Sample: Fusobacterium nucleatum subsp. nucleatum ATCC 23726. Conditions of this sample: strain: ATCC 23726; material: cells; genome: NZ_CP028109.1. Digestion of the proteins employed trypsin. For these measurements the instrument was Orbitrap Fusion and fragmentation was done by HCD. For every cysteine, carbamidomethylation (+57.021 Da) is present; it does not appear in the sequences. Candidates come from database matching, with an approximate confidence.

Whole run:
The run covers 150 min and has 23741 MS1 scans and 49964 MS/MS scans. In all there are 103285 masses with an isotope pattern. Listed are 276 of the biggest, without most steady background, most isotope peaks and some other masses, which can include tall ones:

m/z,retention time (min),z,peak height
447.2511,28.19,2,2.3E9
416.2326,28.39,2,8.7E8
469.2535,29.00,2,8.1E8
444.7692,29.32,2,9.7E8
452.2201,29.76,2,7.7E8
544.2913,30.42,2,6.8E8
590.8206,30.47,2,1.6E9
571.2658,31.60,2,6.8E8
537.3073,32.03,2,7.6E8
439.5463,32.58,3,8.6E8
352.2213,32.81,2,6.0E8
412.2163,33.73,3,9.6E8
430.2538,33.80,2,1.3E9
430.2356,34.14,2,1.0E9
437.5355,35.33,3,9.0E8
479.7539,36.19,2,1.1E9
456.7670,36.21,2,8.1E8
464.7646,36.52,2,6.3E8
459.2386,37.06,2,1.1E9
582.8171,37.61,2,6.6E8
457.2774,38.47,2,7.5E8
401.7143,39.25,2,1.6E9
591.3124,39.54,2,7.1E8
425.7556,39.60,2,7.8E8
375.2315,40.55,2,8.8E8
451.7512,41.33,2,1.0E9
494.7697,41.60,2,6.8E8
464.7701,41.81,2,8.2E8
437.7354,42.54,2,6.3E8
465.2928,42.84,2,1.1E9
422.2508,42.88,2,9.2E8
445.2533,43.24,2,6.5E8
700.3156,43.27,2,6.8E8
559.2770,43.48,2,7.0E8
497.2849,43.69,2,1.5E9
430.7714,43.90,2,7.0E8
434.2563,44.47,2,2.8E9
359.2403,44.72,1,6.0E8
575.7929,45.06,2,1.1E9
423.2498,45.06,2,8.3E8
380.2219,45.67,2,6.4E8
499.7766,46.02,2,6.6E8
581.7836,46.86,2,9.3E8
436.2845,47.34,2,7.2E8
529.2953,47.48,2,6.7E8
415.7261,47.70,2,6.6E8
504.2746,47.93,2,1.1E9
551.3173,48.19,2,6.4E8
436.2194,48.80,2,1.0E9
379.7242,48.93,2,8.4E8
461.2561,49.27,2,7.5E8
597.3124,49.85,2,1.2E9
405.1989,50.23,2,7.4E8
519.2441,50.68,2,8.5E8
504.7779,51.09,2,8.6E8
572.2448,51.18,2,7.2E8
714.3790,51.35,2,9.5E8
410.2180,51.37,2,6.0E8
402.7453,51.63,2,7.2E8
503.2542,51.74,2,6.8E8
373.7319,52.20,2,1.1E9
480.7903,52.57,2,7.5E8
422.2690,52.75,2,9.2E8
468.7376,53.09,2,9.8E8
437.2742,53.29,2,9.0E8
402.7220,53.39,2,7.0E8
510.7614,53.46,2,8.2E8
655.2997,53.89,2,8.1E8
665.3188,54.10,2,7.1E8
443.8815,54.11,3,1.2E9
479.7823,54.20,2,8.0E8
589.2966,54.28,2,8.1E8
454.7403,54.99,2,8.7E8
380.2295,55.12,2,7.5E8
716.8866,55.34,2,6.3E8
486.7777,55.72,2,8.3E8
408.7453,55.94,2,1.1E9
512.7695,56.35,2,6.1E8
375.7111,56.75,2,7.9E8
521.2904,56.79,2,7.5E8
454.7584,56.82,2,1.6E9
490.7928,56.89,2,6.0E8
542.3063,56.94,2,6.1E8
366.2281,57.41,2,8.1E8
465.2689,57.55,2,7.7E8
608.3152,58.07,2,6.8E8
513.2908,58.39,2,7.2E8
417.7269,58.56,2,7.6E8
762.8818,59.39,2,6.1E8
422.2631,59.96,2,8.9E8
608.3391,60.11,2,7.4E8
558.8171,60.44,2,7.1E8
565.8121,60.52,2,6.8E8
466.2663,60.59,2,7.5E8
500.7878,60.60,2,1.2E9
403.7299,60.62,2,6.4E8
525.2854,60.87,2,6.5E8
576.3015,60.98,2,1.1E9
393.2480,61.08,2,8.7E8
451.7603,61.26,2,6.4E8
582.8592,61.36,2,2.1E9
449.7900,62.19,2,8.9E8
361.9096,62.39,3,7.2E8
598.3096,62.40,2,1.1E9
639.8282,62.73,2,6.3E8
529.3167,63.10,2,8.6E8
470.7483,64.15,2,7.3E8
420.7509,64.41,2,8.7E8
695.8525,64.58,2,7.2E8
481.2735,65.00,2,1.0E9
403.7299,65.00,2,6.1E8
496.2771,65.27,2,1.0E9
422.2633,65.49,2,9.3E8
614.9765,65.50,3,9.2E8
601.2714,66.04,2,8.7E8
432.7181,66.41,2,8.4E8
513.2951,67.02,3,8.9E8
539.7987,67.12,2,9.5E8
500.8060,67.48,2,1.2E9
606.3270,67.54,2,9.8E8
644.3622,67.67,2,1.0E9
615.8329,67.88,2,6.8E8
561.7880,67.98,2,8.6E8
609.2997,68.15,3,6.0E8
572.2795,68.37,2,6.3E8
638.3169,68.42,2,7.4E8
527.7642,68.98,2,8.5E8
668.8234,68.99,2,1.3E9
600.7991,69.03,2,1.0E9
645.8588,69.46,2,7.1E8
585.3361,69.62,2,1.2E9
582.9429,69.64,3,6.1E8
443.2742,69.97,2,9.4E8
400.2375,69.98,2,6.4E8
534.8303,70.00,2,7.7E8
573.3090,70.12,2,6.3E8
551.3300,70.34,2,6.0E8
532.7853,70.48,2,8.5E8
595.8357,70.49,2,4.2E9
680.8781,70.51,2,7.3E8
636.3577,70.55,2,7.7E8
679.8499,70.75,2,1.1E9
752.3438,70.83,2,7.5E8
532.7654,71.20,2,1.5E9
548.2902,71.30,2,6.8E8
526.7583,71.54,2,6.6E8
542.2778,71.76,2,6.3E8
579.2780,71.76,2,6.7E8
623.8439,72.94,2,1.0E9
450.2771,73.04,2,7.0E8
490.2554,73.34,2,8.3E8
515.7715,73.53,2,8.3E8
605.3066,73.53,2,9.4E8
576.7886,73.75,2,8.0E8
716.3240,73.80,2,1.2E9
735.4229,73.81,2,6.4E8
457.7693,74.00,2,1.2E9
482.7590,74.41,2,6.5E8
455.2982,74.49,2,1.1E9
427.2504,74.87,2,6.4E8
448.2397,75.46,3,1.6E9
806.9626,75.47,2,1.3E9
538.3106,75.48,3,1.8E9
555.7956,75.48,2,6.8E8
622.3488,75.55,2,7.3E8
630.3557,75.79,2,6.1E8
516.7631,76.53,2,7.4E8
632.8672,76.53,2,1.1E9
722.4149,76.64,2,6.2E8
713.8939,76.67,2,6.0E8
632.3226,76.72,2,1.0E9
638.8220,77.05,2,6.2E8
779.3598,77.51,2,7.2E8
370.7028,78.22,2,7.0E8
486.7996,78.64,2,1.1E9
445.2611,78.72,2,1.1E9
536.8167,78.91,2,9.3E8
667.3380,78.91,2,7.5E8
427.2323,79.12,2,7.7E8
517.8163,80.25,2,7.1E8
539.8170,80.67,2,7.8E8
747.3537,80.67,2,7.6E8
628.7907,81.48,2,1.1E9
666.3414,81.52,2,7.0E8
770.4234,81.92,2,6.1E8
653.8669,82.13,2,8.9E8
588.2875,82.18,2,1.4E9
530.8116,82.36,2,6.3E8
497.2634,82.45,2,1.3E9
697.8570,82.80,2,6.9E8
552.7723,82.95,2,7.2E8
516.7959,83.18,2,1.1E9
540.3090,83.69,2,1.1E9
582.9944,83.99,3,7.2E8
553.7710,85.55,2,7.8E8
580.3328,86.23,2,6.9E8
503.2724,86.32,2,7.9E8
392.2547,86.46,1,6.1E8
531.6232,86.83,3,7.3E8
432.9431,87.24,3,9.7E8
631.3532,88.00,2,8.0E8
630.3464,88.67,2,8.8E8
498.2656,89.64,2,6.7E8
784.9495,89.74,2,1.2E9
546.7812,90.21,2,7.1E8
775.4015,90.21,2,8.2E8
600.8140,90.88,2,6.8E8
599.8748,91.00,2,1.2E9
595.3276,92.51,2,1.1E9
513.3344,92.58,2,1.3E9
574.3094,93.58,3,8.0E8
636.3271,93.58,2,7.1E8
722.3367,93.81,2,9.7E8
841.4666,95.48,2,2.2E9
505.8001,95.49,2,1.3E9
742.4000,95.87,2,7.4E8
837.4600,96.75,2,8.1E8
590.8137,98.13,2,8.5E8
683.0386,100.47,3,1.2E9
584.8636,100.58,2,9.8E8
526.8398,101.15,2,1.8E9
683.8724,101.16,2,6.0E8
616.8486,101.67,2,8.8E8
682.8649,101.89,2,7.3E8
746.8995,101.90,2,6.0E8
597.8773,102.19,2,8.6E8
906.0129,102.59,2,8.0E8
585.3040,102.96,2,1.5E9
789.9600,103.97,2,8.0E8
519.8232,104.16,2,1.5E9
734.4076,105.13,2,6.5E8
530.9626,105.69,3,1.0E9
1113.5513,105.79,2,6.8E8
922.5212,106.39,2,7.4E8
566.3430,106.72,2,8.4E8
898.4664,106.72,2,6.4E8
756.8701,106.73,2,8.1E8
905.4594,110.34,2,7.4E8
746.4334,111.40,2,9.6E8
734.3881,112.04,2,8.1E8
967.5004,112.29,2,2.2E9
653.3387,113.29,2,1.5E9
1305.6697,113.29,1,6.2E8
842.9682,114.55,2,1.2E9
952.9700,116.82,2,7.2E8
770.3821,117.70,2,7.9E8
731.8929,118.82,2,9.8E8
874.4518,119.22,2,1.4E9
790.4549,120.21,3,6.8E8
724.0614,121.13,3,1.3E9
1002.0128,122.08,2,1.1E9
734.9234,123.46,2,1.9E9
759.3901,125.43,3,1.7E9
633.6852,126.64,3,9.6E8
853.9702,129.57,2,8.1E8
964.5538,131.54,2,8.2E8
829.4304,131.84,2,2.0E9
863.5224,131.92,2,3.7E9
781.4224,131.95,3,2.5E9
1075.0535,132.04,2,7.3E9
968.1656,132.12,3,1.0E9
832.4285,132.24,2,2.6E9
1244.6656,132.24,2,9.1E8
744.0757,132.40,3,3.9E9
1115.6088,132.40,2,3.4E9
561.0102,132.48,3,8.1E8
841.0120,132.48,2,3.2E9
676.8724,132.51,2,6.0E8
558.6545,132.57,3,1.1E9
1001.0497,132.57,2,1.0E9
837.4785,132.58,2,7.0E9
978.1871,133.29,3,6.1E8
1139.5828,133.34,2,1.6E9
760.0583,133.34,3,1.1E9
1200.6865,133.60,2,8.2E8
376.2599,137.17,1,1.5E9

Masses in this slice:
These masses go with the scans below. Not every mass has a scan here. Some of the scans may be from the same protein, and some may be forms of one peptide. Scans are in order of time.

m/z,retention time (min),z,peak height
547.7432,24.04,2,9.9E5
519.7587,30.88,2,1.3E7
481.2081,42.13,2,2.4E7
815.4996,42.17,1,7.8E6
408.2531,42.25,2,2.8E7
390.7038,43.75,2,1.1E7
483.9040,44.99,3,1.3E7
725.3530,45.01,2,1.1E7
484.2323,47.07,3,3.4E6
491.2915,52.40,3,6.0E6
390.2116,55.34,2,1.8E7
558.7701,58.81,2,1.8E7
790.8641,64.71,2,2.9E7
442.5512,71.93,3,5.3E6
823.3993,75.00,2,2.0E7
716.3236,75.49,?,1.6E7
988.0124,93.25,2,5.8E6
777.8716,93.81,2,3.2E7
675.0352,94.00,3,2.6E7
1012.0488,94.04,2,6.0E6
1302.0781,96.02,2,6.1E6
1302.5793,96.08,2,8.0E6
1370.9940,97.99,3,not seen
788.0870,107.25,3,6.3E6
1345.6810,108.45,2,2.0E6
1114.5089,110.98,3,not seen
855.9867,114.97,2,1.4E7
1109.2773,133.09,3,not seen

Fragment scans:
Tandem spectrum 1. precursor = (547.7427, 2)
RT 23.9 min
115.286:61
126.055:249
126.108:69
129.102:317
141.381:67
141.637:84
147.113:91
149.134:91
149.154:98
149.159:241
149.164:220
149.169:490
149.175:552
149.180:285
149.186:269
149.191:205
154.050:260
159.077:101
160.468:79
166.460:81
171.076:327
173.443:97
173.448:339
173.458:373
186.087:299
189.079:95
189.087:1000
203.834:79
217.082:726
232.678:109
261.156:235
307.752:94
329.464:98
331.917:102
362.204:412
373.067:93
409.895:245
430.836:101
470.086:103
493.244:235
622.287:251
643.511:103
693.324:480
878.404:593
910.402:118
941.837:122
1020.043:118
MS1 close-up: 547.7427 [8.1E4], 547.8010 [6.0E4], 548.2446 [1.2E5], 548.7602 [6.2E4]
Peaks accounted for:
* 189.087 = a2
* 217.082 = b2
* 878.404 = y8
* 693.324 = y6
* 362.204 = y3
* 129.102 = y1-H2O
* 622.287 = y5
* 261.156 = y2
* 493.244 = y4
* 147.113 = y1
Possible sequences:
1. SEGQAEMTNK: very strong, 99%
Source protein: Autotransporter beta-domain protein (HMPREF0397_1159, D5RD74)

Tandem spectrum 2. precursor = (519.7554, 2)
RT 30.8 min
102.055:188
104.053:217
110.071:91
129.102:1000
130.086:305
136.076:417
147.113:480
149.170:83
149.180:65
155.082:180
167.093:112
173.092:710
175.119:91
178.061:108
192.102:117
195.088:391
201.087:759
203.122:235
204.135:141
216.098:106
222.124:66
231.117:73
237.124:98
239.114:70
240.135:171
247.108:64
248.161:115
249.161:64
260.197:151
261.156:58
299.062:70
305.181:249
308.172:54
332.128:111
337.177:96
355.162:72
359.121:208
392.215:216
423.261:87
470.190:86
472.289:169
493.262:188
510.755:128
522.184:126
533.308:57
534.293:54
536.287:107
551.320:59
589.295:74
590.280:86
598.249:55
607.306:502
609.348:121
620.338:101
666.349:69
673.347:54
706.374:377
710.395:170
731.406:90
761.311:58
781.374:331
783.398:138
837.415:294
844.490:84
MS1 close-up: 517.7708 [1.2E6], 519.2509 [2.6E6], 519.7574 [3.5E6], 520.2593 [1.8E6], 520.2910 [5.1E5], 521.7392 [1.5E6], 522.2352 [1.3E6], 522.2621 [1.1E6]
Peaks accounted for:
* 129.102 = y1-H2O
* 147.113 = y1
* 136.076 = immonium Y
* 781.374 = y6
* 130.086 = y1-NH3
* 359.121 = internal DDQ
* 102.055 = a1
* 240.135 = b2-H2O
* 260.197 = y2
* 510.755 = parent-H2O 2+
* 522.184 = internal DDQY
* 423.261 = y3
* 470.190 = b4-H2O
* 355.162 = b3-H2O
* 666.349 = y5
* 551.320 = y4
* 761.311 = b6-H2O
* 533.308 = y4-H2O
* 598.249 = b5-H2O
* 534.293 = y4-NH3
Possible sequences:
1. EKDDQYIK: strong, 90%
Source protein: Autotransporter beta-domain protein (HMPREF0397_1159, D5RD74)
Probable co-eluting peptide: AEMVNTSTGK (2+), giving b2 201.087, y2 204.135, y3 305.181, b3 332.128, y4 392.215, y5 493.262, y6 607.306, y7 706.374, y8 837.415

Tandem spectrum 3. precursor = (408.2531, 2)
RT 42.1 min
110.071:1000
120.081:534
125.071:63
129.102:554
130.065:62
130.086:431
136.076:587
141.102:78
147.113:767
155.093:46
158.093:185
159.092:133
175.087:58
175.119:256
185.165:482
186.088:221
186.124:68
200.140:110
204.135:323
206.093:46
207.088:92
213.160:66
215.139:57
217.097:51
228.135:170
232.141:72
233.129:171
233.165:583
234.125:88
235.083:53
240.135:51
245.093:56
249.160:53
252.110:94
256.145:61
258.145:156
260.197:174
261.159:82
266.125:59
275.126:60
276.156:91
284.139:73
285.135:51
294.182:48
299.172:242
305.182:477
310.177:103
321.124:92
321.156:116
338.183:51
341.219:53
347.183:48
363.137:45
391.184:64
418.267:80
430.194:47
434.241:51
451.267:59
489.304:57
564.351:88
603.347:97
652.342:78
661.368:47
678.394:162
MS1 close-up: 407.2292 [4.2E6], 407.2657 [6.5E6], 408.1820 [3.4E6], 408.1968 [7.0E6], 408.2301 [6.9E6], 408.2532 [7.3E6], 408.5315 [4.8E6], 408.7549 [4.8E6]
Peaks accounted for:
* 147.113 = y1
* 129.102 = y1-H2O
* 185.165 = a2
* 305.182 = y3
* 130.086 = y1-NH3
* 204.135 = y2
* 299.172 = internal INA
* 310.177 = b3-NH3
* 603.347 = y6
* 418.267 = y4
* 186.124 = y2-H2O
* 213.160 = b2
* 489.304 = y5
Possible sequences:
1. VINAITGK: very strong, 99%
Source protein: Autotransporter beta-domain protein (HMPREF0397_1159, D5RD74)

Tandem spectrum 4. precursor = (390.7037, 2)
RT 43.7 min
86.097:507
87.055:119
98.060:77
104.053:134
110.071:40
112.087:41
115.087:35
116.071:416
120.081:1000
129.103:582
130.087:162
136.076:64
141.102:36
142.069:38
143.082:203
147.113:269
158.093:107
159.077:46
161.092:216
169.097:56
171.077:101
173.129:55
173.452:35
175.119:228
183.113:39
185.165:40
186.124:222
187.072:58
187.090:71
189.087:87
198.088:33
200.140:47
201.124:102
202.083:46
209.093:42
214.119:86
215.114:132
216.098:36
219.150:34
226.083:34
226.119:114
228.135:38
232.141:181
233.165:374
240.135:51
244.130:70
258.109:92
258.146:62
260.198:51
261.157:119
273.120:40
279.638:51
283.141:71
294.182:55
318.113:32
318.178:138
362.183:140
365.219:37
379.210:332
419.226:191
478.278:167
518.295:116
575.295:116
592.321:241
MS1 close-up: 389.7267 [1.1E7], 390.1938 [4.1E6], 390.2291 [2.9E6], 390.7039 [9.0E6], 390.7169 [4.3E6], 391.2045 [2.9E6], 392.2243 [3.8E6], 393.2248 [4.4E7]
Peaks accounted for:
* 120.081 = immonium F
* 379.210 = y3
* 592.321 = y5
* 175.119 = y1
* 161.092 = a2
* 232.141 = y2
* 478.278 = y4
* 362.183 = y3-NH3
* 215.114 = y2-NH3
* 87.055 = immonium N
* 575.295 = y5-NH3
* 158.093 = y1-NH3
* 171.077 = b2-H2O
* 189.087 = b2
* 112.087 = immonium R-NH3
Possible sequences:
1. STNVFGR: very strong, 99%
Source protein: Autotransporter beta-domain protein (HMPREF0397_1159, D5RD74)

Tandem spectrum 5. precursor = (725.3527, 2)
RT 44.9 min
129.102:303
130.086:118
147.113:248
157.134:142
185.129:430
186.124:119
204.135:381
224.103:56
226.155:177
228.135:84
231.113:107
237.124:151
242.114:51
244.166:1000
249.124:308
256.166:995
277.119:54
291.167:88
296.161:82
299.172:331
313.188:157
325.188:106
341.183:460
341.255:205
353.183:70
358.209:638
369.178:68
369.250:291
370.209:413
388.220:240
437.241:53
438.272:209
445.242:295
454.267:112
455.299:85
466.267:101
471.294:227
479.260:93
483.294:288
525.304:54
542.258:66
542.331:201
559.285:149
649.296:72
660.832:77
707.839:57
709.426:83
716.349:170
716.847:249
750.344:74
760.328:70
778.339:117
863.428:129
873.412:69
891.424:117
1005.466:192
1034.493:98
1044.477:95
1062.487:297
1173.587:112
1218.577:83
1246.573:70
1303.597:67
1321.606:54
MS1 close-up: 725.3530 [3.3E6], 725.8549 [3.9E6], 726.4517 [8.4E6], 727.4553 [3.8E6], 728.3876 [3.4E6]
Peaks accounted for:
* 370.209 = y4-H2O
* 204.135 = y2
* 249.124 = a2
* 129.102 = y1-H2O
* 1062.487 = b9
* 445.242 = y5
* 716.847 = parent-NH3 2+
* 147.113 = y1
* 388.220 = y4
* 1005.466 = b8
* 716.349 = parent-H2O 2+
* 559.285 = y6
* 863.428 = a7
* 186.124 = y2-H2O
* 130.086 = y1-NH3
* 891.424 = b7
* 778.339 = b6
* 1173.587 = y11
* 1034.493 = a9
* 1044.477 = b9-H2O
* 479.260 = y9 2+
* 291.167 = y3
* 1218.577 = a11
* 660.832 = y12 2+
* 750.344 = a6
* 649.296 = b5
* 760.328 = b6-H2O
* 1246.573 = b11
* 873.412 = b7-H2O
* 1303.597 = b12
* 542.258 = y6-NH3
* 224.103 = internal GPS-H2O
* 277.119 = b2
* 242.114 = internal GPS
Possible sequences:
1. EFTDREINGPSGK: very strong, 99%
Source protein: Autotransporter beta-domain protein (HMPREF0397_1159, D5RD74)

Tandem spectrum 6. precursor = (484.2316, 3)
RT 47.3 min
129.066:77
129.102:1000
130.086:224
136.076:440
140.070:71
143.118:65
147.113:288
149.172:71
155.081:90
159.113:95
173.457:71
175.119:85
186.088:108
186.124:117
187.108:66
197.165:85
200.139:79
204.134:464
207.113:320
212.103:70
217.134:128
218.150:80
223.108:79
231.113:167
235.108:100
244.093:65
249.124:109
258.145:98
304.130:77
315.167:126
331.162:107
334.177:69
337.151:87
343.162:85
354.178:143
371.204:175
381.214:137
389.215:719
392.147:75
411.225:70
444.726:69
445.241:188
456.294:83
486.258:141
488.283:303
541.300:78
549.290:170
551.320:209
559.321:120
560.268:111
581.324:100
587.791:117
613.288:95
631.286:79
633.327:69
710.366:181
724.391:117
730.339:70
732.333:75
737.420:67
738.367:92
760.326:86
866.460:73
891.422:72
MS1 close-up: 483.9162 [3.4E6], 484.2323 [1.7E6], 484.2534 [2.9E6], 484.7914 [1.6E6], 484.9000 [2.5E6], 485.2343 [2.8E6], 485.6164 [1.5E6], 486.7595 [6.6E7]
Compared with scan 5, this peptide measures about 0.98 Da heavier. Recurring here: scan 5's b7, y1, y2 and y5. Moved by the same mass: scan 5's y6 to 560.268.
Peaks accounted for:
* 129.102 = y1-H2O
* 204.134 = y2
* 147.113 = y1
* 130.086 = y1-NH3
* 445.241 = y5
* 186.124 = y2-H2O
* 587.791 = y11 2+
* 560.268 = y6
* 249.124 = a2
* 760.326 = b6-H2O
* 631.286 = b5-H2O
* 891.422 = b7
* 187.108 = y2-NH3
Possible sequences:
1. EFTDREIN(deam)GPSGK: strong, 90%
Source protein: Autotransporter beta-domain protein (HMPREF0397_1159, D5RD74)

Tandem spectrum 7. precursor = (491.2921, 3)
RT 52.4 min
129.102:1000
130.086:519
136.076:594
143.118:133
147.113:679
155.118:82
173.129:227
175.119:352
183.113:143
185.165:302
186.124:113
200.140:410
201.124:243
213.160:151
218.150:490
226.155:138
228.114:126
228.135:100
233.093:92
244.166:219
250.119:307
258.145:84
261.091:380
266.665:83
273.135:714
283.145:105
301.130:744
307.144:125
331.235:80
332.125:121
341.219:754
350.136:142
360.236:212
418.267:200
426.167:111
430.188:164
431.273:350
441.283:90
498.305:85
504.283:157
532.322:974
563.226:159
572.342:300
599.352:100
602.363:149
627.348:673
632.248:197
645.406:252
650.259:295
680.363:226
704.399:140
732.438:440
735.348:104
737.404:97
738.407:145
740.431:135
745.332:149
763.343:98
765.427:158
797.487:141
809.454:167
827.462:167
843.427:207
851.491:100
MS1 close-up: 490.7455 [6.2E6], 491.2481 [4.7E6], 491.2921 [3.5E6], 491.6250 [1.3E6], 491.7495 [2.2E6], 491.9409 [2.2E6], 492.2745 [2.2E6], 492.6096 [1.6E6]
Peaks accounted for:
* 532.322 = y5
* 627.348 = b6
* 732.438 = y7
* 175.119 = y1
* 431.273 = y4
* 645.406 = y6
* 360.236 = y3
* 809.454 = b8-H2O
* 827.462 = b8
* 740.431 = b7
* 599.352 = a6
* 441.283 = b4
* 498.305 = b5
* 266.665 = y5 2+
Possible sequences:
1. AK(me)NLGEISITAGKR: very weak, 30%
2. AKNLGE(me)ISITAGKR: very weak, 5%
3. other: moderate, 65%
These differ only in where the modification sits.
Source protein: Autotransporter beta-domain protein (HMPREF0397_1159, D5RD74), if the peptide is right

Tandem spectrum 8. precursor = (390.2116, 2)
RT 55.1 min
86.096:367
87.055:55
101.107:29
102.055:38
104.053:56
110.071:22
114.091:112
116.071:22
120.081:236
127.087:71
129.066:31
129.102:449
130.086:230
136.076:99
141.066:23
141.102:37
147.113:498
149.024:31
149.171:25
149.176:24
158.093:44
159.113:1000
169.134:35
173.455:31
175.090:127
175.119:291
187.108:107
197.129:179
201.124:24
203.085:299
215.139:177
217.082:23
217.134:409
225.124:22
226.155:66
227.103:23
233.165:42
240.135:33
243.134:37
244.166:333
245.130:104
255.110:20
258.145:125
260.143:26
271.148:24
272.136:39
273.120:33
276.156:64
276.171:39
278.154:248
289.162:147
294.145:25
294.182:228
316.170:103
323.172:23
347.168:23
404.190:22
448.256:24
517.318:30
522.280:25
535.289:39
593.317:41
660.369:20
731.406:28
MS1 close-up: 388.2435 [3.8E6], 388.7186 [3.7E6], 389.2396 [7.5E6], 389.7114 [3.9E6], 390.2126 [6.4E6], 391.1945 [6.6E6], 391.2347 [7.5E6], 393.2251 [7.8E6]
Peaks accounted for:
* 159.113 = a2
* 147.113 = y1
* 129.102 = y1-H2O
* 86.096 = immonium L/I
* 278.154 = y2
* 130.086 = y1-NH3
* 258.145 = b3
* 187.108 = b2
* 316.170 = internal AMI
* 104.053 = immonium M
* 593.317 = y5
* 240.135 = b3-H2O
* 101.107 = immonium K
* 260.143 = y2-H2O
* 522.280 = y4
Possible sequences:
1. SVAMIMK: moderate, 75%
2. other: very weak, 25%
Source protein: Autotransporter beta-domain protein (HMPREF0397_1159, D5RD74), if the peptide is right

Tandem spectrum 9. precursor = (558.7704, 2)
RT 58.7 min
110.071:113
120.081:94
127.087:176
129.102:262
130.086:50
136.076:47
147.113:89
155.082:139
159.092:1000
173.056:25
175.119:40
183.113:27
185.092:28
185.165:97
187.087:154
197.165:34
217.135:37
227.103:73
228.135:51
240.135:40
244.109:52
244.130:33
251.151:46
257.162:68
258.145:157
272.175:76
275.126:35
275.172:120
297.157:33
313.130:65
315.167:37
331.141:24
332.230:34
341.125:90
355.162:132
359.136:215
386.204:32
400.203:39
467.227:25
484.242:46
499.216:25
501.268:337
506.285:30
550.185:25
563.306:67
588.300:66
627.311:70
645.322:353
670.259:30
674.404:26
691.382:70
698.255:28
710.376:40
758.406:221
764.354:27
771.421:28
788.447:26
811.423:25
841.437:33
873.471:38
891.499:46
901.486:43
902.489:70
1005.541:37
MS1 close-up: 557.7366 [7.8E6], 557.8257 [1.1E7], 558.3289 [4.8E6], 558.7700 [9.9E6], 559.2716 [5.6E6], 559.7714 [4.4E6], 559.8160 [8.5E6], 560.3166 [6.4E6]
Peaks accounted for:
* 159.092 = immonium W
* 645.322 = y6
* 501.268 = y4
* 129.102 = y1-H2O
* 758.406 = y7
* 359.136 = b3
* 258.145 = y2-NH3
* 355.162 = internal PEQ
* 275.172 = y2
* 341.125 = b3-H2O
* 147.113 = y1
* 227.103 = internal PE
* 627.311 = y6-H2O
* 257.162 = y2-H2O
* 588.300 = y5
* 244.109 = internal GW
* 130.086 = y1-NH3
* 484.242 = y4-NH3
* 386.204 = y3-H2O
* 185.092 = internal SP
* 173.056 = b2
* 331.141 = a3
Possible sequences:
1. DGWIGSPEQK: very strong, 99%
Source protein: Autotransporter beta-domain protein (HMPREF0397_1159, D5RD74)

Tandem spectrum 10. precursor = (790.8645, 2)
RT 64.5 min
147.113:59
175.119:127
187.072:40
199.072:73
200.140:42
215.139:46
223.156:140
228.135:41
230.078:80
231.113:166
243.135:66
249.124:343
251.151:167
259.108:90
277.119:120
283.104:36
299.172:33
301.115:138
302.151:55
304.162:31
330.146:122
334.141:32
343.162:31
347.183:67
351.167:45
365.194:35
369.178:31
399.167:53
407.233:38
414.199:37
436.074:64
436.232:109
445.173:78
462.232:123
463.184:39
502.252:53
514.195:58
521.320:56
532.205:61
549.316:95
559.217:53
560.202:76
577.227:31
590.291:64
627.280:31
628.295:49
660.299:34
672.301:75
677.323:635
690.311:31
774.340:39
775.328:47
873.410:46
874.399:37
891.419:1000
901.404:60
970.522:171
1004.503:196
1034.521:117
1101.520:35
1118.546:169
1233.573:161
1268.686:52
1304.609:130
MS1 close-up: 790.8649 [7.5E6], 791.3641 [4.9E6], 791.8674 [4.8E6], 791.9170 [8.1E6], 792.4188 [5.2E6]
Peaks accounted for:
* 891.419 = y8
* 677.323 = y6
* 249.124 = a2
* 1004.503 = y9
* 1118.546 = y10
* 1233.573 = y11
* 301.115 = internal ADN
* 1304.609 = y12
* 175.119 = y1
* 462.232 = y4
* 330.146 = b3-H2O
* 277.119 = b2
* 259.108 = b2-H2O
* 230.078 = internal DN
* 445.173 = b4-H2O
* 560.202 = b5-NH3
* 672.301 = b6-H2O
* 590.291 = y5
* 559.217 = b5-H2O
* 775.328 = y7-NH3
* 873.410 = y8-H2O
* 200.140 = internal NI-CO
* 228.135 = internal NI
* 187.072 = internal AD
* 774.340 = y7-H2O
* 463.184 = b4
* 874.399 = y8-NH3
* 414.199 = internal ADNI
* 1101.520 = y10-NH3
* 660.299 = y6-NH3
* 334.141 = internal FAD
* 304.162 = y2
* 577.227 = b5
* 343.162 = internal DNI
* 690.311 = b6
Possible sequences:
1. EFADNIVDSQGTER: very strong, 99%
Source protein: Autotransporter beta-domain protein (HMPREF0397_1159, D5RD74)

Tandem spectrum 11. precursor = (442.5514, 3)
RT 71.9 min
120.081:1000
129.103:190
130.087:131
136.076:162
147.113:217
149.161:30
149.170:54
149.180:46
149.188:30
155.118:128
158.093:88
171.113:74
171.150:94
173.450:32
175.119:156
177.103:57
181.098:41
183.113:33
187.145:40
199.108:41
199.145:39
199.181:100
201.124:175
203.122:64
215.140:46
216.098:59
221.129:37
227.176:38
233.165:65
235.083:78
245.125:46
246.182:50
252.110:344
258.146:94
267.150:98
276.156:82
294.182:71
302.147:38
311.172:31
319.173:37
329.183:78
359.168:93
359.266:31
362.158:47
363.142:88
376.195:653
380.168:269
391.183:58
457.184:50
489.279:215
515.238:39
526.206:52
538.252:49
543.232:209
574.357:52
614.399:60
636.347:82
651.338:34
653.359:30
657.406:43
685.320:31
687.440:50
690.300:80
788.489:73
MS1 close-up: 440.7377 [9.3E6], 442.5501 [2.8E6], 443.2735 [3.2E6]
Peaks accounted for:
* 120.081 = immonium F
* 376.195 = y4
* 252.110 = b2
* 380.168 = b3
* 489.279 = y5
* 543.232 = b4
* 136.076 = immonium Y
* 175.119 = y1
* 359.168 = y4-NH3
* 363.142 = b3-NH3
* 158.093 = y1-NH3
* 636.347 = y6
* 690.300 = b5
* 235.083 = b2-NH3
* 171.113 = internal IG
* 526.206 = b4-NH3
* 362.158 = b3-H2O
* 245.125 = y2-NH3
* 515.238 = a4
* 302.147 = y3-NH3
* 319.173 = y3
Possible sequences:
1. NHQYFFIGGSR: very strong, 99%
Source protein: Autotransporter beta-domain protein (HMPREF0397_1159, D5RD74)

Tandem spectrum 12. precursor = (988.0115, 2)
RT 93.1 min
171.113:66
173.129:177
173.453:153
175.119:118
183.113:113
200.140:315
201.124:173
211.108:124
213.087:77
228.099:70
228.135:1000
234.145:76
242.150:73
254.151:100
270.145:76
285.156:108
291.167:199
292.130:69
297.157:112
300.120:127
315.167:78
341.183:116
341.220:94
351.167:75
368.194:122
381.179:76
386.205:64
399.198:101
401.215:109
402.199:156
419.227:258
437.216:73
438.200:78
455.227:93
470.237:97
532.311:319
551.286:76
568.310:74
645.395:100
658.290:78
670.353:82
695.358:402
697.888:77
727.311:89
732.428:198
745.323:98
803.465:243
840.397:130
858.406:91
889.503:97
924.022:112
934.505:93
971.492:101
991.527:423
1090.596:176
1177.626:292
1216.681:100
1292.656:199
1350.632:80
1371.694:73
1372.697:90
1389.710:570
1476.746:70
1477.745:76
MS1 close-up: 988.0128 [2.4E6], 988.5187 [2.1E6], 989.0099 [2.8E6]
Peaks accounted for:
* 228.135 = b2
* 1389.710 = y14
* 991.527 = y10
* 695.358 = y14 2+
* 532.311 = y5
* 200.140 = a2
* 1177.626 = y12
* 419.227 = y4
* 803.465 = y8
* 1292.656 = y13
* 291.167 = y3
* 732.428 = y7
* 173.129 = internal SI-CO
* 1090.596 = y11
* 201.124 = internal SI
* 402.199 = y4-NH3
* 300.120 = internal SPN(deam)
* 211.108 = b2-NH3
* 183.113 = internal SI-H2O
* 401.215 = y4-H2O
* 285.156 = internal NIG
* 645.395 = y6
* 341.220 = b3
* 934.505 = y9
* 1372.697 = y14-H2O 13C
* 213.087 = internal PN(deam)
* 1477.745 = y15 13C
* 234.145 = y2
* 568.310 = b6-H2O
* 242.150 = internal IQ
* 1371.694 = y14-H2O
* 1476.746 = y15
* 171.113 = internal IG
* 386.205 = internal NIGT
Possible sequences:
1. INIGTSPN(deam)SVGMASIIQGSK: very strong, 99%
Source protein: Autotransporter beta-domain protein (HMPREF0397_1159, D5RD74)

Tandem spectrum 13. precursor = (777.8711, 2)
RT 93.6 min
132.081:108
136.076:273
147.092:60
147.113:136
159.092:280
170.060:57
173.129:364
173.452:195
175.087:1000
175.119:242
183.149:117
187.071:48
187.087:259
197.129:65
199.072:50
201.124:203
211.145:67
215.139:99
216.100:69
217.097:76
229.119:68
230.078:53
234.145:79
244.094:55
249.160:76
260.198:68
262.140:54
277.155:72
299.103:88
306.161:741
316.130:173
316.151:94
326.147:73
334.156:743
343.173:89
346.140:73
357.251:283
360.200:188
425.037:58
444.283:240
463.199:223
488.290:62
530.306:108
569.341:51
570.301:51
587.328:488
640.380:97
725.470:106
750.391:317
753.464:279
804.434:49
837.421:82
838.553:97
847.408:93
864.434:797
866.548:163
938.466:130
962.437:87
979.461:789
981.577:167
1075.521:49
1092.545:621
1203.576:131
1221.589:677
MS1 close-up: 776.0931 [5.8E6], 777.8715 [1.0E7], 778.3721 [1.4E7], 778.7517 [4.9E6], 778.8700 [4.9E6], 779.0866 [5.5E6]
Peaks accounted for:
* 864.434 = y8
* 979.461 = y9
* 334.156 = b2
* 306.161 = a2
* 1221.589 = y11
* 1092.545 = y10
* 587.328 = y6
* 750.391 = y7
* 159.092 = immonium W
* 136.076 = immonium Y
* 175.119 = y1
* 463.199 = b3
* 201.124 = internal ID-CO
* 360.200 = y3
* 316.130 = internal WE
* 1203.576 = y11-H2O
* 530.306 = y5
* 847.408 = y8-NH3
* 343.173 = y3-NH3
* 962.437 = y9-NH3
* 229.119 = internal ID
* 230.078 = internal DN
* 570.301 = y6-NH3
* 1075.521 = y10-NH3
Possible sequences:
1. FWEIDNYGGIGQR: very strong, 99%
Source protein: Autotransporter beta-domain protein (HMPREF0397_1159, D5RD74)

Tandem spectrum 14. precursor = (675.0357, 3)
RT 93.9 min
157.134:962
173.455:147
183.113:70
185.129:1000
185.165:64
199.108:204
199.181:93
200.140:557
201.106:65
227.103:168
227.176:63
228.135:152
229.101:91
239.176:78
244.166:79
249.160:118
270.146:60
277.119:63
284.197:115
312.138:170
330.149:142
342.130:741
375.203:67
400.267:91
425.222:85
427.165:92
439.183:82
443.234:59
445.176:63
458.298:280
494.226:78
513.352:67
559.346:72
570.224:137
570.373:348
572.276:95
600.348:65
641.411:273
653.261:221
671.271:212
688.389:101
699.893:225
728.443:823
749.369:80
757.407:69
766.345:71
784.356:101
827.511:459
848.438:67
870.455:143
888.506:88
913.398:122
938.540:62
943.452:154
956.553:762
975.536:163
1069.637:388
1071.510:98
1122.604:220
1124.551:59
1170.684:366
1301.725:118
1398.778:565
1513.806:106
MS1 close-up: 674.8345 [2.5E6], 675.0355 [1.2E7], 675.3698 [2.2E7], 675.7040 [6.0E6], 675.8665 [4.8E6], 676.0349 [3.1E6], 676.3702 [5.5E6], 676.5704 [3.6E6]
Peaks accounted for:
* 185.129 = b2
* 157.134 = a2
* 728.443 = y7
* 956.553 = y9
* 342.130 = internal PED
* 1398.778 = y13
* 827.511 = y8
* 1069.637 = y10
* 1170.684 = y11
* 570.373 = y5
* 641.411 = y6
* 699.893 = y13 2+
* 671.271 = internal PEDPMT
* 199.108 = internal PE-CO
* 312.138 = internal PMT-H2O
* 227.103 = internal PE
* 870.455 = y16 2+
* 330.149 = internal PMT
* 570.224 = internal PEDPM
* 1301.725 = y12
* 284.197 = b3
* 1513.806 = y14
* 572.276 = internal PMTIE
* 229.101 = internal PM
* 400.267 = y3
* 439.183 = internal PEDP
* 244.166 = y2
* 757.407 = y14 2+
* 513.352 = y4
* 201.106 = internal PM-CO
* 445.176 = internal DPMT
* 938.540 = y9-H2O
* 443.234 = internal PMTI
Possible sequences:
1. ALVPEDPMTIEVSAGIRPK: very strong, 99%
Source protein: Autotransporter beta-domain protein (HMPREF0397_1159, D5RD74)
Probable co-eluting peptide: NIFSSIETPTIK (2+), giving b2 228.135, b3 375.203, y4 458.298, y5 559.346, y6 688.389, y8 888.506, y9 975.536, y10 1122.604

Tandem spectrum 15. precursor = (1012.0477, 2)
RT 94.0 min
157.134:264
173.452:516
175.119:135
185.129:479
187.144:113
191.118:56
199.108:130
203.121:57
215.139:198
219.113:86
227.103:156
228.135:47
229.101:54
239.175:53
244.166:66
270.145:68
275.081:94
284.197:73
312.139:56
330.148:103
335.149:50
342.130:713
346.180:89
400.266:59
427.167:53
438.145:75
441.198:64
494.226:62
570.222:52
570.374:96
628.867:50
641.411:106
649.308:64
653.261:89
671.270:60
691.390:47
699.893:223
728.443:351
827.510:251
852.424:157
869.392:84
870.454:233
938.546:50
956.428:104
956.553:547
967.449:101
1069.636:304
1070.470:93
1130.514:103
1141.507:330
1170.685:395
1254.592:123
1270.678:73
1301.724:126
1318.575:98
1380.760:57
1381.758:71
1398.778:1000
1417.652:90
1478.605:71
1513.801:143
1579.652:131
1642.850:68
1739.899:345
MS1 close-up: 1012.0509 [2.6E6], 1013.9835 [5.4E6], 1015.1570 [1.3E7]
Same neutral mass as scan 14, at another charge and at about the same time. Recurring here: scan 14's y9, y10, y11, y12, y13, y13 2+, y14 and y16 2+.
Peaks accounted for:
* 1398.778 = y13
* 342.130 = internal PED
* 956.553 = y9
* 185.129 = b2
* 1170.685 = y11
* 728.443 = y7
* 1739.899 = y16
* 1069.636 = y10
* 157.134 = a2
* 827.510 = y8
* 870.454 = y16 2+
* 699.893 = y13 2+
* 215.139 = internal TI
* 227.103 = internal PE
* 1513.801 = y14
* 199.108 = internal PE-CO
* 1301.724 = y12
* 187.144 = internal TI-CO
* 641.411 = y6
* 330.148 = internal PMT
* 570.374 = y5
* 346.180 = internal MTI
* 284.197 = b3
* 1381.758 = y13-NH3
* 1642.850 = y15
* 244.166 = y2
* 441.198 = internal VPED
* 671.270 = internal PEDPMT
* 400.266 = y3
* 1380.760 = y13-H2O
* 312.139 = internal PMT-H2O
* 229.101 = internal PM
* 570.222 = internal PEDPM
* 938.546 = y9-H2O
Possible sequences:
1. ALVPEDPMTIEVSAGIRPK: very strong, 99%
Source protein: Autotransporter beta-domain protein (HMPREF0397_1159, D5RD74)

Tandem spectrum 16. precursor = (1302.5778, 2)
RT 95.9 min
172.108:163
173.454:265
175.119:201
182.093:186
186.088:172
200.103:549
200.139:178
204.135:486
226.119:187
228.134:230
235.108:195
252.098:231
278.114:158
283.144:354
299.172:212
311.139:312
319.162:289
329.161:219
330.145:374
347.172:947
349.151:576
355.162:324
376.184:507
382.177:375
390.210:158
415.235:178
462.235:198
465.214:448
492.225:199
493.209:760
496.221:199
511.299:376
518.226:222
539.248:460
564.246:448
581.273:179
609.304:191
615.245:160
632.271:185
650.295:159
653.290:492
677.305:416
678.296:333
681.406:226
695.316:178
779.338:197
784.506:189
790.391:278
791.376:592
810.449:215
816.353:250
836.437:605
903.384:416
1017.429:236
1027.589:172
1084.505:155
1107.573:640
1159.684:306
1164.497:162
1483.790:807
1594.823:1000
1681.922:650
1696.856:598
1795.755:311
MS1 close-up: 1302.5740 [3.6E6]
Peaks accounted for:
* 347.172 = b3
* 493.209 = b4-NH3
* 791.376 = b7-NH3
* 349.151 = internal YAN
* 200.103 = b2
* 376.184 = y4
* 653.290 = y6
* 204.135 = y2
* 539.248 = y5
* 564.246 = b5-NH3
* 903.384 = y8
* 677.305 = b6-H2O
* 382.177 = internal AFY
* 330.145 = b3-NH3
* 283.144 = internal FY-CO
* 678.296 = b6-NH3
* 355.162 = internal PAGE
* 311.139 = internal FY
* 1795.755 = y16
* 319.162 = y3
* 790.391 = b7-H2O
* 816.353 = y7
* 1017.429 = y9
* 228.134 = internal NI
* 518.226 = internal PAGEY
* 329.161 = b3-H2O
* 299.172 = internal ANI
* 492.225 = b4-H2O
* 496.221 = internal FYAN
* 462.235 = internal YANI
* 235.108 = internal YA
* 226.119 = internal PAG
* 182.093 = b2-H2O
* 632.271 = internal PAGEYN
* 581.273 = b5
* 200.139 = internal NI-CO
* 695.316 = b6
* 186.088 = internal AN
* 172.108 = a2
* 1164.497 = y10
* 278.114 = internal YN
Possible sequences:
1. QAFYANIPAGEYNFNSYNYGN(deam)GK via the M+1 peak: strong, 90%
Source protein: Autotransporter beta-domain protein (HMPREF0397_1159, D5RD74)

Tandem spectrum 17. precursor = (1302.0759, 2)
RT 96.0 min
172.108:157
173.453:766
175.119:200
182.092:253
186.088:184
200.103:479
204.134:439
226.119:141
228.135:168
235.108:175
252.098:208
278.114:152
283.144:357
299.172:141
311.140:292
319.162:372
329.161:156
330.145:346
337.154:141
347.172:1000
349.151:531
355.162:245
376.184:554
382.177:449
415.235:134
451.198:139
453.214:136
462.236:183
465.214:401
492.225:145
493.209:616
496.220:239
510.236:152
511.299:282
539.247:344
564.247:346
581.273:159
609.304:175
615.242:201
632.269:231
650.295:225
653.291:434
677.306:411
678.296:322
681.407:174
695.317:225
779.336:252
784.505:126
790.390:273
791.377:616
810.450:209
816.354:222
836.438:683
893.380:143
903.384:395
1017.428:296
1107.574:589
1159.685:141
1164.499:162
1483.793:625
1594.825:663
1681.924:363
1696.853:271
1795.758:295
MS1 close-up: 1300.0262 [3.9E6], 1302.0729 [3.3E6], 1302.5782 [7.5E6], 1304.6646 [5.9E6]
Peaks accounted for:
* 347.172 = b3
* 493.209 = b4-NH3
* 791.377 = b7-NH3
* 376.184 = y4
* 349.151 = internal YAN
* 200.103 = b2
* 382.177 = internal AFY
* 204.134 = y2
* 653.291 = y6
* 677.306 = b6-H2O
* 903.384 = y8
* 319.162 = y3
* 283.144 = internal FY-CO
* 330.145 = b3-NH3
* 564.247 = b5-NH3
* 539.247 = y5
* 678.296 = b6-NH3
* 1017.428 = y9
* 1795.758 = y16
* 311.140 = internal FY
* 790.390 = b7-H2O
* 182.092 = b2-H2O
* 355.162 = internal PAGE
* 496.220 = internal FYAN
* 632.269 = internal PAGEYN
* 695.317 = b6
* 816.354 = y7
* 186.088 = internal AN
* 462.236 = internal YANI
* 235.108 = internal YA
* 228.135 = internal NI
* 1164.499 = y10
* 581.273 = b5
* 172.108 = a2
* 329.161 = b3-H2O
* 278.114 = internal YN
* 510.236 = b4
* 492.225 = b4-H2O
* 226.119 = internal PAG
* 299.172 = internal ANI
* 453.214 = internal AFYA
Possible sequences:
1. QAFYANIPAGEYNFNSYNYGN(deam)GK: very strong, 99%
Source protein: Autotransporter beta-domain protein (HMPREF0397_1159, D5RD74)

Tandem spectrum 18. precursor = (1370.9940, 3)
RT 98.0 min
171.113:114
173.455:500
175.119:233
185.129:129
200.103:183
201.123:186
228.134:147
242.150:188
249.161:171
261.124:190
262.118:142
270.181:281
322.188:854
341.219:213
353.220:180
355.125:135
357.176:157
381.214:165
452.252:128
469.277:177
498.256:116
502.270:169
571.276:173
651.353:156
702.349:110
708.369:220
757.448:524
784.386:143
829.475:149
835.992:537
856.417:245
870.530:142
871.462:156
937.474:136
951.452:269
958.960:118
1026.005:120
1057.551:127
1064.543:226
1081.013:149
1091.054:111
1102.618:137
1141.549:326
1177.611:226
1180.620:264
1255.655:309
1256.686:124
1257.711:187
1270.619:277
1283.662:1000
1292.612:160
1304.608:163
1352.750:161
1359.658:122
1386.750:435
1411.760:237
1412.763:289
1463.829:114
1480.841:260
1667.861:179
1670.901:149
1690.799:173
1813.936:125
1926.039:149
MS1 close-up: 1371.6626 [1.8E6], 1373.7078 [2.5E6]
Peaks accounted for:
* 322.188 = y2
* 270.181 = b3
* 951.452 = y8
* 175.119 = y1
* 1177.611 = y10
* 1064.543 = y9
* 708.369 = y6
* 341.219 = b4
* 242.150 = internal GLA
* 469.277 = b5
* 357.176 = internal QVE
* 651.353 = y5
* 1081.013 = b22 2+
* 228.134 = internal GGI
* 452.252 = b5-NH3
Possible sequences:
1. VGLAQVEENSDGGISAGHVEPNSHQYQELINEGTIDFR via the M+1 peak: moderate, 80%
2. other: very weak, 20%
Source protein: Autotransporter beta-domain protein (HMPREF0397_1159, D5RD74), if the peptide is right

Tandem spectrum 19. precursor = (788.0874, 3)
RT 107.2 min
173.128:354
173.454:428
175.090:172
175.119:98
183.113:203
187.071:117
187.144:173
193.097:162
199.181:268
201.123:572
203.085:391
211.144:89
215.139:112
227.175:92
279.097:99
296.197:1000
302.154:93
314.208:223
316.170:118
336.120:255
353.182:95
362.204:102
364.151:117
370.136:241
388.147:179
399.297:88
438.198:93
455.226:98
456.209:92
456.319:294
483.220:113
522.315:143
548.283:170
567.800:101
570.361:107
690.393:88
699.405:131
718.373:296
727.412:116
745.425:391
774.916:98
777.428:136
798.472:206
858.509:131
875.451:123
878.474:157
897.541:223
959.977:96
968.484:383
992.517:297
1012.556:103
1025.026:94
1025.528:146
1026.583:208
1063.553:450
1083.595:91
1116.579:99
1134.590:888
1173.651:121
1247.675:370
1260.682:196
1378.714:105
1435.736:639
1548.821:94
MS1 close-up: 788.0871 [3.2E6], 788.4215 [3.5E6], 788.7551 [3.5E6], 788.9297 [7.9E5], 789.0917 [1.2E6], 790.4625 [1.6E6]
Peaks accounted for:
* 296.197 = b3-H2O
* 1134.590 = y11
* 1435.736 = y14
* 201.123 = b2
* 1063.553 = y10
* 968.484 = y19 2+
* 1247.675 = y12
* 173.128 = a2
* 992.517 = y9
* 718.373 = y14 2+
* 199.181 = internal LI-CO
* 314.208 = b3
* 183.113 = b2-H2O
* 388.147 = internal GENS
* 548.283 = y5
* 878.474 = y8
* 1025.528 = y20 2+ 13C
* 777.428 = y7
* 875.451 = y17 2+
* 316.170 = internal MIA
* 187.071 = internal GE
* 1378.714 = y13
* 362.204 = y4
* 567.800 = y11 2+
* 1116.579 = y11-H2O
* 774.916 = y15 2+
* 959.977 = y19-NH3 2+
* 1548.821 = y15
* 1025.026 = y20 2+
* 302.154 = internal IGM
* 227.175 = internal LI
* 690.393 = y6
Possible sequences:
1. ISLIGENSIGMIAANTSK(me)WGSAK: strong, 90%
Source protein: Autotransporter beta-domain protein (HMPREF0397_1159, D5RD74)

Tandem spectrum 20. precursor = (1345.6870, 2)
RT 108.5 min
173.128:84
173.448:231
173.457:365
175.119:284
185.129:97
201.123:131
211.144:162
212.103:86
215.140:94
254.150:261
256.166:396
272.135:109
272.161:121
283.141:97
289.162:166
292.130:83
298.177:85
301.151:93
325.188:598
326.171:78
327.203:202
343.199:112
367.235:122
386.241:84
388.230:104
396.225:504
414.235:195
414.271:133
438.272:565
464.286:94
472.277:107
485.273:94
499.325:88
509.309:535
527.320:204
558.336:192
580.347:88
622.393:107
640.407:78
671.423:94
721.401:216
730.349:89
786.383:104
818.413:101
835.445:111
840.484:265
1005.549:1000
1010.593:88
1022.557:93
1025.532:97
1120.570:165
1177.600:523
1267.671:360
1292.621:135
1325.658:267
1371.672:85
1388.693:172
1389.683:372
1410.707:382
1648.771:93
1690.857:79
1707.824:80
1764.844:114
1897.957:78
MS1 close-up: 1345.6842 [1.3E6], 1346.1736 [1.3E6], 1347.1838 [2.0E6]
Peaks accounted for:
* 1005.549 = y9
* 509.309 = b6-H2O
* 1177.600 = y11
* 396.225 = b5-H2O
* 256.166 = b3
* 175.119 = y1
* 254.150 = internal LAS-H2O
* 721.401 = y6
* 527.320 = b6
* 327.203 = b4
* 414.235 = b5
* 558.336 = y5
* 1388.693 = y13
* 289.162 = y2
* 1120.570 = y10
* 201.123 = internal SI
* 272.161 = internal LAS
* 343.199 = internal ALAS
* 835.445 = y7
* 272.135 = y2-NH3
* 622.393 = b7-H2O
* 388.230 = y3
* 818.413 = y7-NH3
* 185.129 = internal AL
* 1022.557 = b12-H2O
* 499.325 = a6
* 212.103 = internal NP
* 1371.672 = y13-NH3
* 173.128 = internal SI-CO
* 386.241 = a5
* 640.407 = b7
Possible sequences:
1. AALASIIATNGGFNPNGN(deam)GLNYGLVNR via the M+1 peak: strong, 90%
Source protein: Autotransporter beta-domain protein (HMPREF0397_1159, D5RD74)

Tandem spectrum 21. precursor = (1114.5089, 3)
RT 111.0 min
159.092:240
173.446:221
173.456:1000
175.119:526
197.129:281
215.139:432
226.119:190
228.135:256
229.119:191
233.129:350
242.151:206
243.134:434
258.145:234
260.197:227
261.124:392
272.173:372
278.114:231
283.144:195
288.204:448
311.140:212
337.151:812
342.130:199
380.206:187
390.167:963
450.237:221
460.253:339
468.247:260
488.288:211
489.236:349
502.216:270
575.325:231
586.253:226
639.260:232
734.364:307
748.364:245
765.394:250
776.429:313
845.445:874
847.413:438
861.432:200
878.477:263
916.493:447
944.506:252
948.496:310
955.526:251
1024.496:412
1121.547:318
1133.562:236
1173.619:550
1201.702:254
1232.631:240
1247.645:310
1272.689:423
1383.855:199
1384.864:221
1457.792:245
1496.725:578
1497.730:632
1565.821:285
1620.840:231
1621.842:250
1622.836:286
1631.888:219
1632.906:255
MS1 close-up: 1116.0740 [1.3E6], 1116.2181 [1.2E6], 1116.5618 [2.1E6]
Peaks accounted for:
* 337.151 = b3-H2O
* 175.119 = y1
* 272.173 = y2
* 460.253 = y4
* 468.247 = b4
* 955.526 = b9
* 748.364 = y7
* 1232.631 = b11
* 450.237 = b4-H2O
Possible sequences:
1. EPQLPPPPVYNLVLGADCNEDCN(deam)SSNSTPR: very weak, 20%
2. EPQLPPPPVYNLVLGADCN(deam)EDCNSSNSTPR: very weak, 20%
3. EPQLPPPPVYNLVLGADCNEDCNSSNSTPR via the M+1 peak: very weak, 10%
4. other: weak, 50%
Source protein: Autotransporter beta-domain protein (HMPREF0397_1159, D5RD74), if the peptide is right

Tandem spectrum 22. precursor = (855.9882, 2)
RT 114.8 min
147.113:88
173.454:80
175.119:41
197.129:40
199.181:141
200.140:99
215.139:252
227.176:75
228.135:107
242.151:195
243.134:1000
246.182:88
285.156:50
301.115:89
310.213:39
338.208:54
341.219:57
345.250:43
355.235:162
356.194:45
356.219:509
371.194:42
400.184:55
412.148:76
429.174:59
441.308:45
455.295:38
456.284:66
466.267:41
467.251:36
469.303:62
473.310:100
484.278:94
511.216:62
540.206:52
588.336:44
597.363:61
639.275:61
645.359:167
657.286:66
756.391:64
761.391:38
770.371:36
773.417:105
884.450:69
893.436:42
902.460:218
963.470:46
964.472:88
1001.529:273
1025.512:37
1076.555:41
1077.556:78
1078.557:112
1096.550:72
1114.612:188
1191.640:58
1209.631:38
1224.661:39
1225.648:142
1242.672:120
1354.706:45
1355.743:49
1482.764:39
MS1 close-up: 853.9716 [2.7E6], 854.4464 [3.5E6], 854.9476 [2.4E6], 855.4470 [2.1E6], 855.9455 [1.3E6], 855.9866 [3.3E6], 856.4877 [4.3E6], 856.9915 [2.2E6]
Peaks accounted for:
* 243.134 = b2
* 356.219 = b3
* 1001.529 = y9
* 215.139 = a2
* 902.460 = y8
* 242.151 = internal IQ
* 1114.612 = y10
* 645.359 = y6
* 355.235 = internal LIQ
* 1225.648 = y11-NH3
* 199.181 = internal LI-CO
* 1242.672 = y11
* 773.417 = y7
* 473.310 = y4
* 484.278 = internal ELIQ
* 301.115 = internal QGD
* 246.182 = y2
* 147.113 = y1
* 227.176 = internal LI
* 884.450 = y8-H2O
* 456.284 = y4-NH3
* 756.391 = y7-NH3
* 469.303 = b4
* 597.363 = b5
* 429.174 = internal QGDQ
* 341.219 = internal QLV
* 400.184 = internal GDQV
* 338.208 = b3-H2O
* 441.308 = a4
* 588.336 = y5
* 345.250 = y3
* 1224.661 = y11-H2O
* 455.295 = y4-H2O
Possible sequences:
1. LELIQLVEQGDQVVK: very strong, 99%
Source protein: Autotransporter beta-domain protein (HMPREF0397_1159, D5RD74)
Probable co-eluting peptide: NIGAYIIAMTGNINSR (2+), giving y1 175.119, b2 228.135, b3 285.156, b4 356.194, y7 761.391, y9 963.470, y10 1076.555

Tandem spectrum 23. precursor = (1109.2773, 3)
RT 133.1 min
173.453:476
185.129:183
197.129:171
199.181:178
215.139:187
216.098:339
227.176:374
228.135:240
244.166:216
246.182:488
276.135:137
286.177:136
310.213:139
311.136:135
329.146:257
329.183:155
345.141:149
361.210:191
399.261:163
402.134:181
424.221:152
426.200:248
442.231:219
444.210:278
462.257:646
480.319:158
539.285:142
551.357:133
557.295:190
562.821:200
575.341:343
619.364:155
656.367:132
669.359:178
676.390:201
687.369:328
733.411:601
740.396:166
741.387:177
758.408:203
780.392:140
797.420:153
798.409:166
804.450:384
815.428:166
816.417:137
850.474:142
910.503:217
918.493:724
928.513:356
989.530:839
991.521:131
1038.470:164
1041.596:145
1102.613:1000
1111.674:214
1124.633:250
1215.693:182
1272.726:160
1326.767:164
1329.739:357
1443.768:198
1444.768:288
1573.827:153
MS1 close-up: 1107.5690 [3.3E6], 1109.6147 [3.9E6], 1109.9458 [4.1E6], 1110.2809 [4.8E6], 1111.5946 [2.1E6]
Peaks accounted for:
* 1102.613 = y11
* 989.530 = y10
* 918.493 = y9
* 462.257 = y4
* 733.411 = y7
* 246.182 = y2
* 804.450 = y8
* 227.176 = internal IL
* 1329.739 = y14
* 928.513 = b10
* 575.341 = y5
* 216.098 = internal SQ
* 687.369 = b7
* 444.210 = internal VSQE
* 329.146 = b4-H2O
* 1124.633 = b12-H2O
* 228.135 = internal LN
* 442.231 = b5-H2O
* 910.503 = b10-H2O
* 758.408 = b8
* 676.390 = y6
* 361.210 = y3
* 215.139 = internal TL
* 185.129 = internal LA
* 1215.693 = y12
* 669.359 = b7-H2O
* 199.181 = internal IL-CO
* 741.387 = b8-NH3
* 197.129 = internal TL-H2O
* 798.409 = b9-NH3
* 740.396 = b8-H2O
* 815.428 = b9
* 1326.767 = b14
* 399.261 = internal LTLA
* 1272.726 = y13
* 329.183 = internal TLN
* 797.420 = b9-H2O
* 345.141 = internal SQE
* 1041.596 = b11
* 286.177 = internal TLA
* 656.367 = y14-H2O 2+
Possible sequences:
1. SGTTLNLAGILTLALVSQENGGILANAGTITDVK: very strong, 99%
Source protein: Autotransporter beta-domain protein (HMPREF0397_1159, D5RD74)

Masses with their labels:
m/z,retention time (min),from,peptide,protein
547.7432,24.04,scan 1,SEGQAEMTNK,Autotransporter beta-domain protein (D5RD74)
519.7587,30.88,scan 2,EKDDQYIK,Autotransporter beta-domain protein (D5RD74)
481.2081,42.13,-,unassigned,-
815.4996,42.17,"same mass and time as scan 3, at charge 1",VINAITGK,Autotransporter beta-domain protein (D5RD74)
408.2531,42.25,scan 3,VINAITGK,Autotransporter beta-domain protein (D5RD74)
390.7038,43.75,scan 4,STNVFGR,Autotransporter beta-domain protein (D5RD74)
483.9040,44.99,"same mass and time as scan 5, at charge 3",EFTDREINGPSGK,Autotransporter beta-domain protein (D5RD74)
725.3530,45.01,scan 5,EFTDREINGPSGK,Autotransporter beta-domain protein (D5RD74)
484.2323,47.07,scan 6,EFTDREIN(deam)GPSGK,Autotransporter beta-domain protein (D5RD74)
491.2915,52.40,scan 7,AK(me)NLGEISITAGKR (only a guess),"Autotransporter beta-domain protein (D5RD74), if the peptide is right"
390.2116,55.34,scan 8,SVAMIMK (uncertain),"Autotransporter beta-domain protein (D5RD74), if the peptide is right"
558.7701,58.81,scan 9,DGWIGSPEQK,Autotransporter beta-domain protein (D5RD74)
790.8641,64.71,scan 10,EFADNIVDSQGTER,Autotransporter beta-domain protein (D5RD74)
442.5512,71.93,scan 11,NHQYFFIGGSR,Autotransporter beta-domain protein (D5RD74)
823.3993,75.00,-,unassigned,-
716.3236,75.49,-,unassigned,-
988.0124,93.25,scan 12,INIGTSPN(deam)SVGMASIIQGSK,Autotransporter beta-domain protein (D5RD74)
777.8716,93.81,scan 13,FWEIDNYGGIGQR,Autotransporter beta-domain protein (D5RD74)
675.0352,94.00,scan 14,ALVPEDPMTIEVSAGIRPK,Autotransporter beta-domain protein (D5RD74)
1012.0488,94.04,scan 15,ALVPEDPMTIEVSAGIRPK,Autotransporter beta-domain protein (D5RD74)
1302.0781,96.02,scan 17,QAFYANIPAGEYNFNSYNYGN(deam)GK,Autotransporter beta-domain protein (D5RD74)
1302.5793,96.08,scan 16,QAFYANIPAGEYNFNSYNYGN(deam)GK via the M+1 peak,Autotransporter beta-domain protein (D5RD74)
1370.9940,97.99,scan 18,VGLAQVEENSDGGISAGHVEPNSHQYQELINEGTIDFR via the M+1 peak (uncertain),"Autotransporter beta-domain protein (D5RD74), if the peptide is right"
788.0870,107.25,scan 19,ISLIGENSIGMIAANTSK(me)WGSAK,Autotransporter beta-domain protein (D5RD74)
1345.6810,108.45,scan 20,AALASIIATNGGFNPNGN(deam)GLNYGLVNR via the M+1 peak,Autotransporter beta-domain protein (D5RD74)
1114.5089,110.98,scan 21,EPQLPPPPVYNLVLGADCNEDCN(deam)SSNSTPR (only a guess),"Autotransporter beta-domain protein (D5RD74), if the peptide is right"
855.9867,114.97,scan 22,LELIQLVEQGDQVVK,Autotransporter beta-domain protein (D5RD74)
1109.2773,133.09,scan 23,SGTTLNLAGILTLALVSQENGGILANAGTITDVK,Autotransporter beta-domain protein (D5RD74)

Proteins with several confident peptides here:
- Scans 1, 2, 3, 4, 5, 6, 9, 10, 11, 12, 13, 14, 15, 16, 17, 19, 20, 22 and 23: 16 peptides of Autotransporter beta-domain protein (HMPREF0397_1159, D5RD74). These scans cover residues 48-62, 102-108, 119-164, 248-257, 287-347, 352-406, 486-493, 510-519, 634-656 and 690-709 of its 2336 residues. Scans 7, 8, 18 and 21 may belong here too.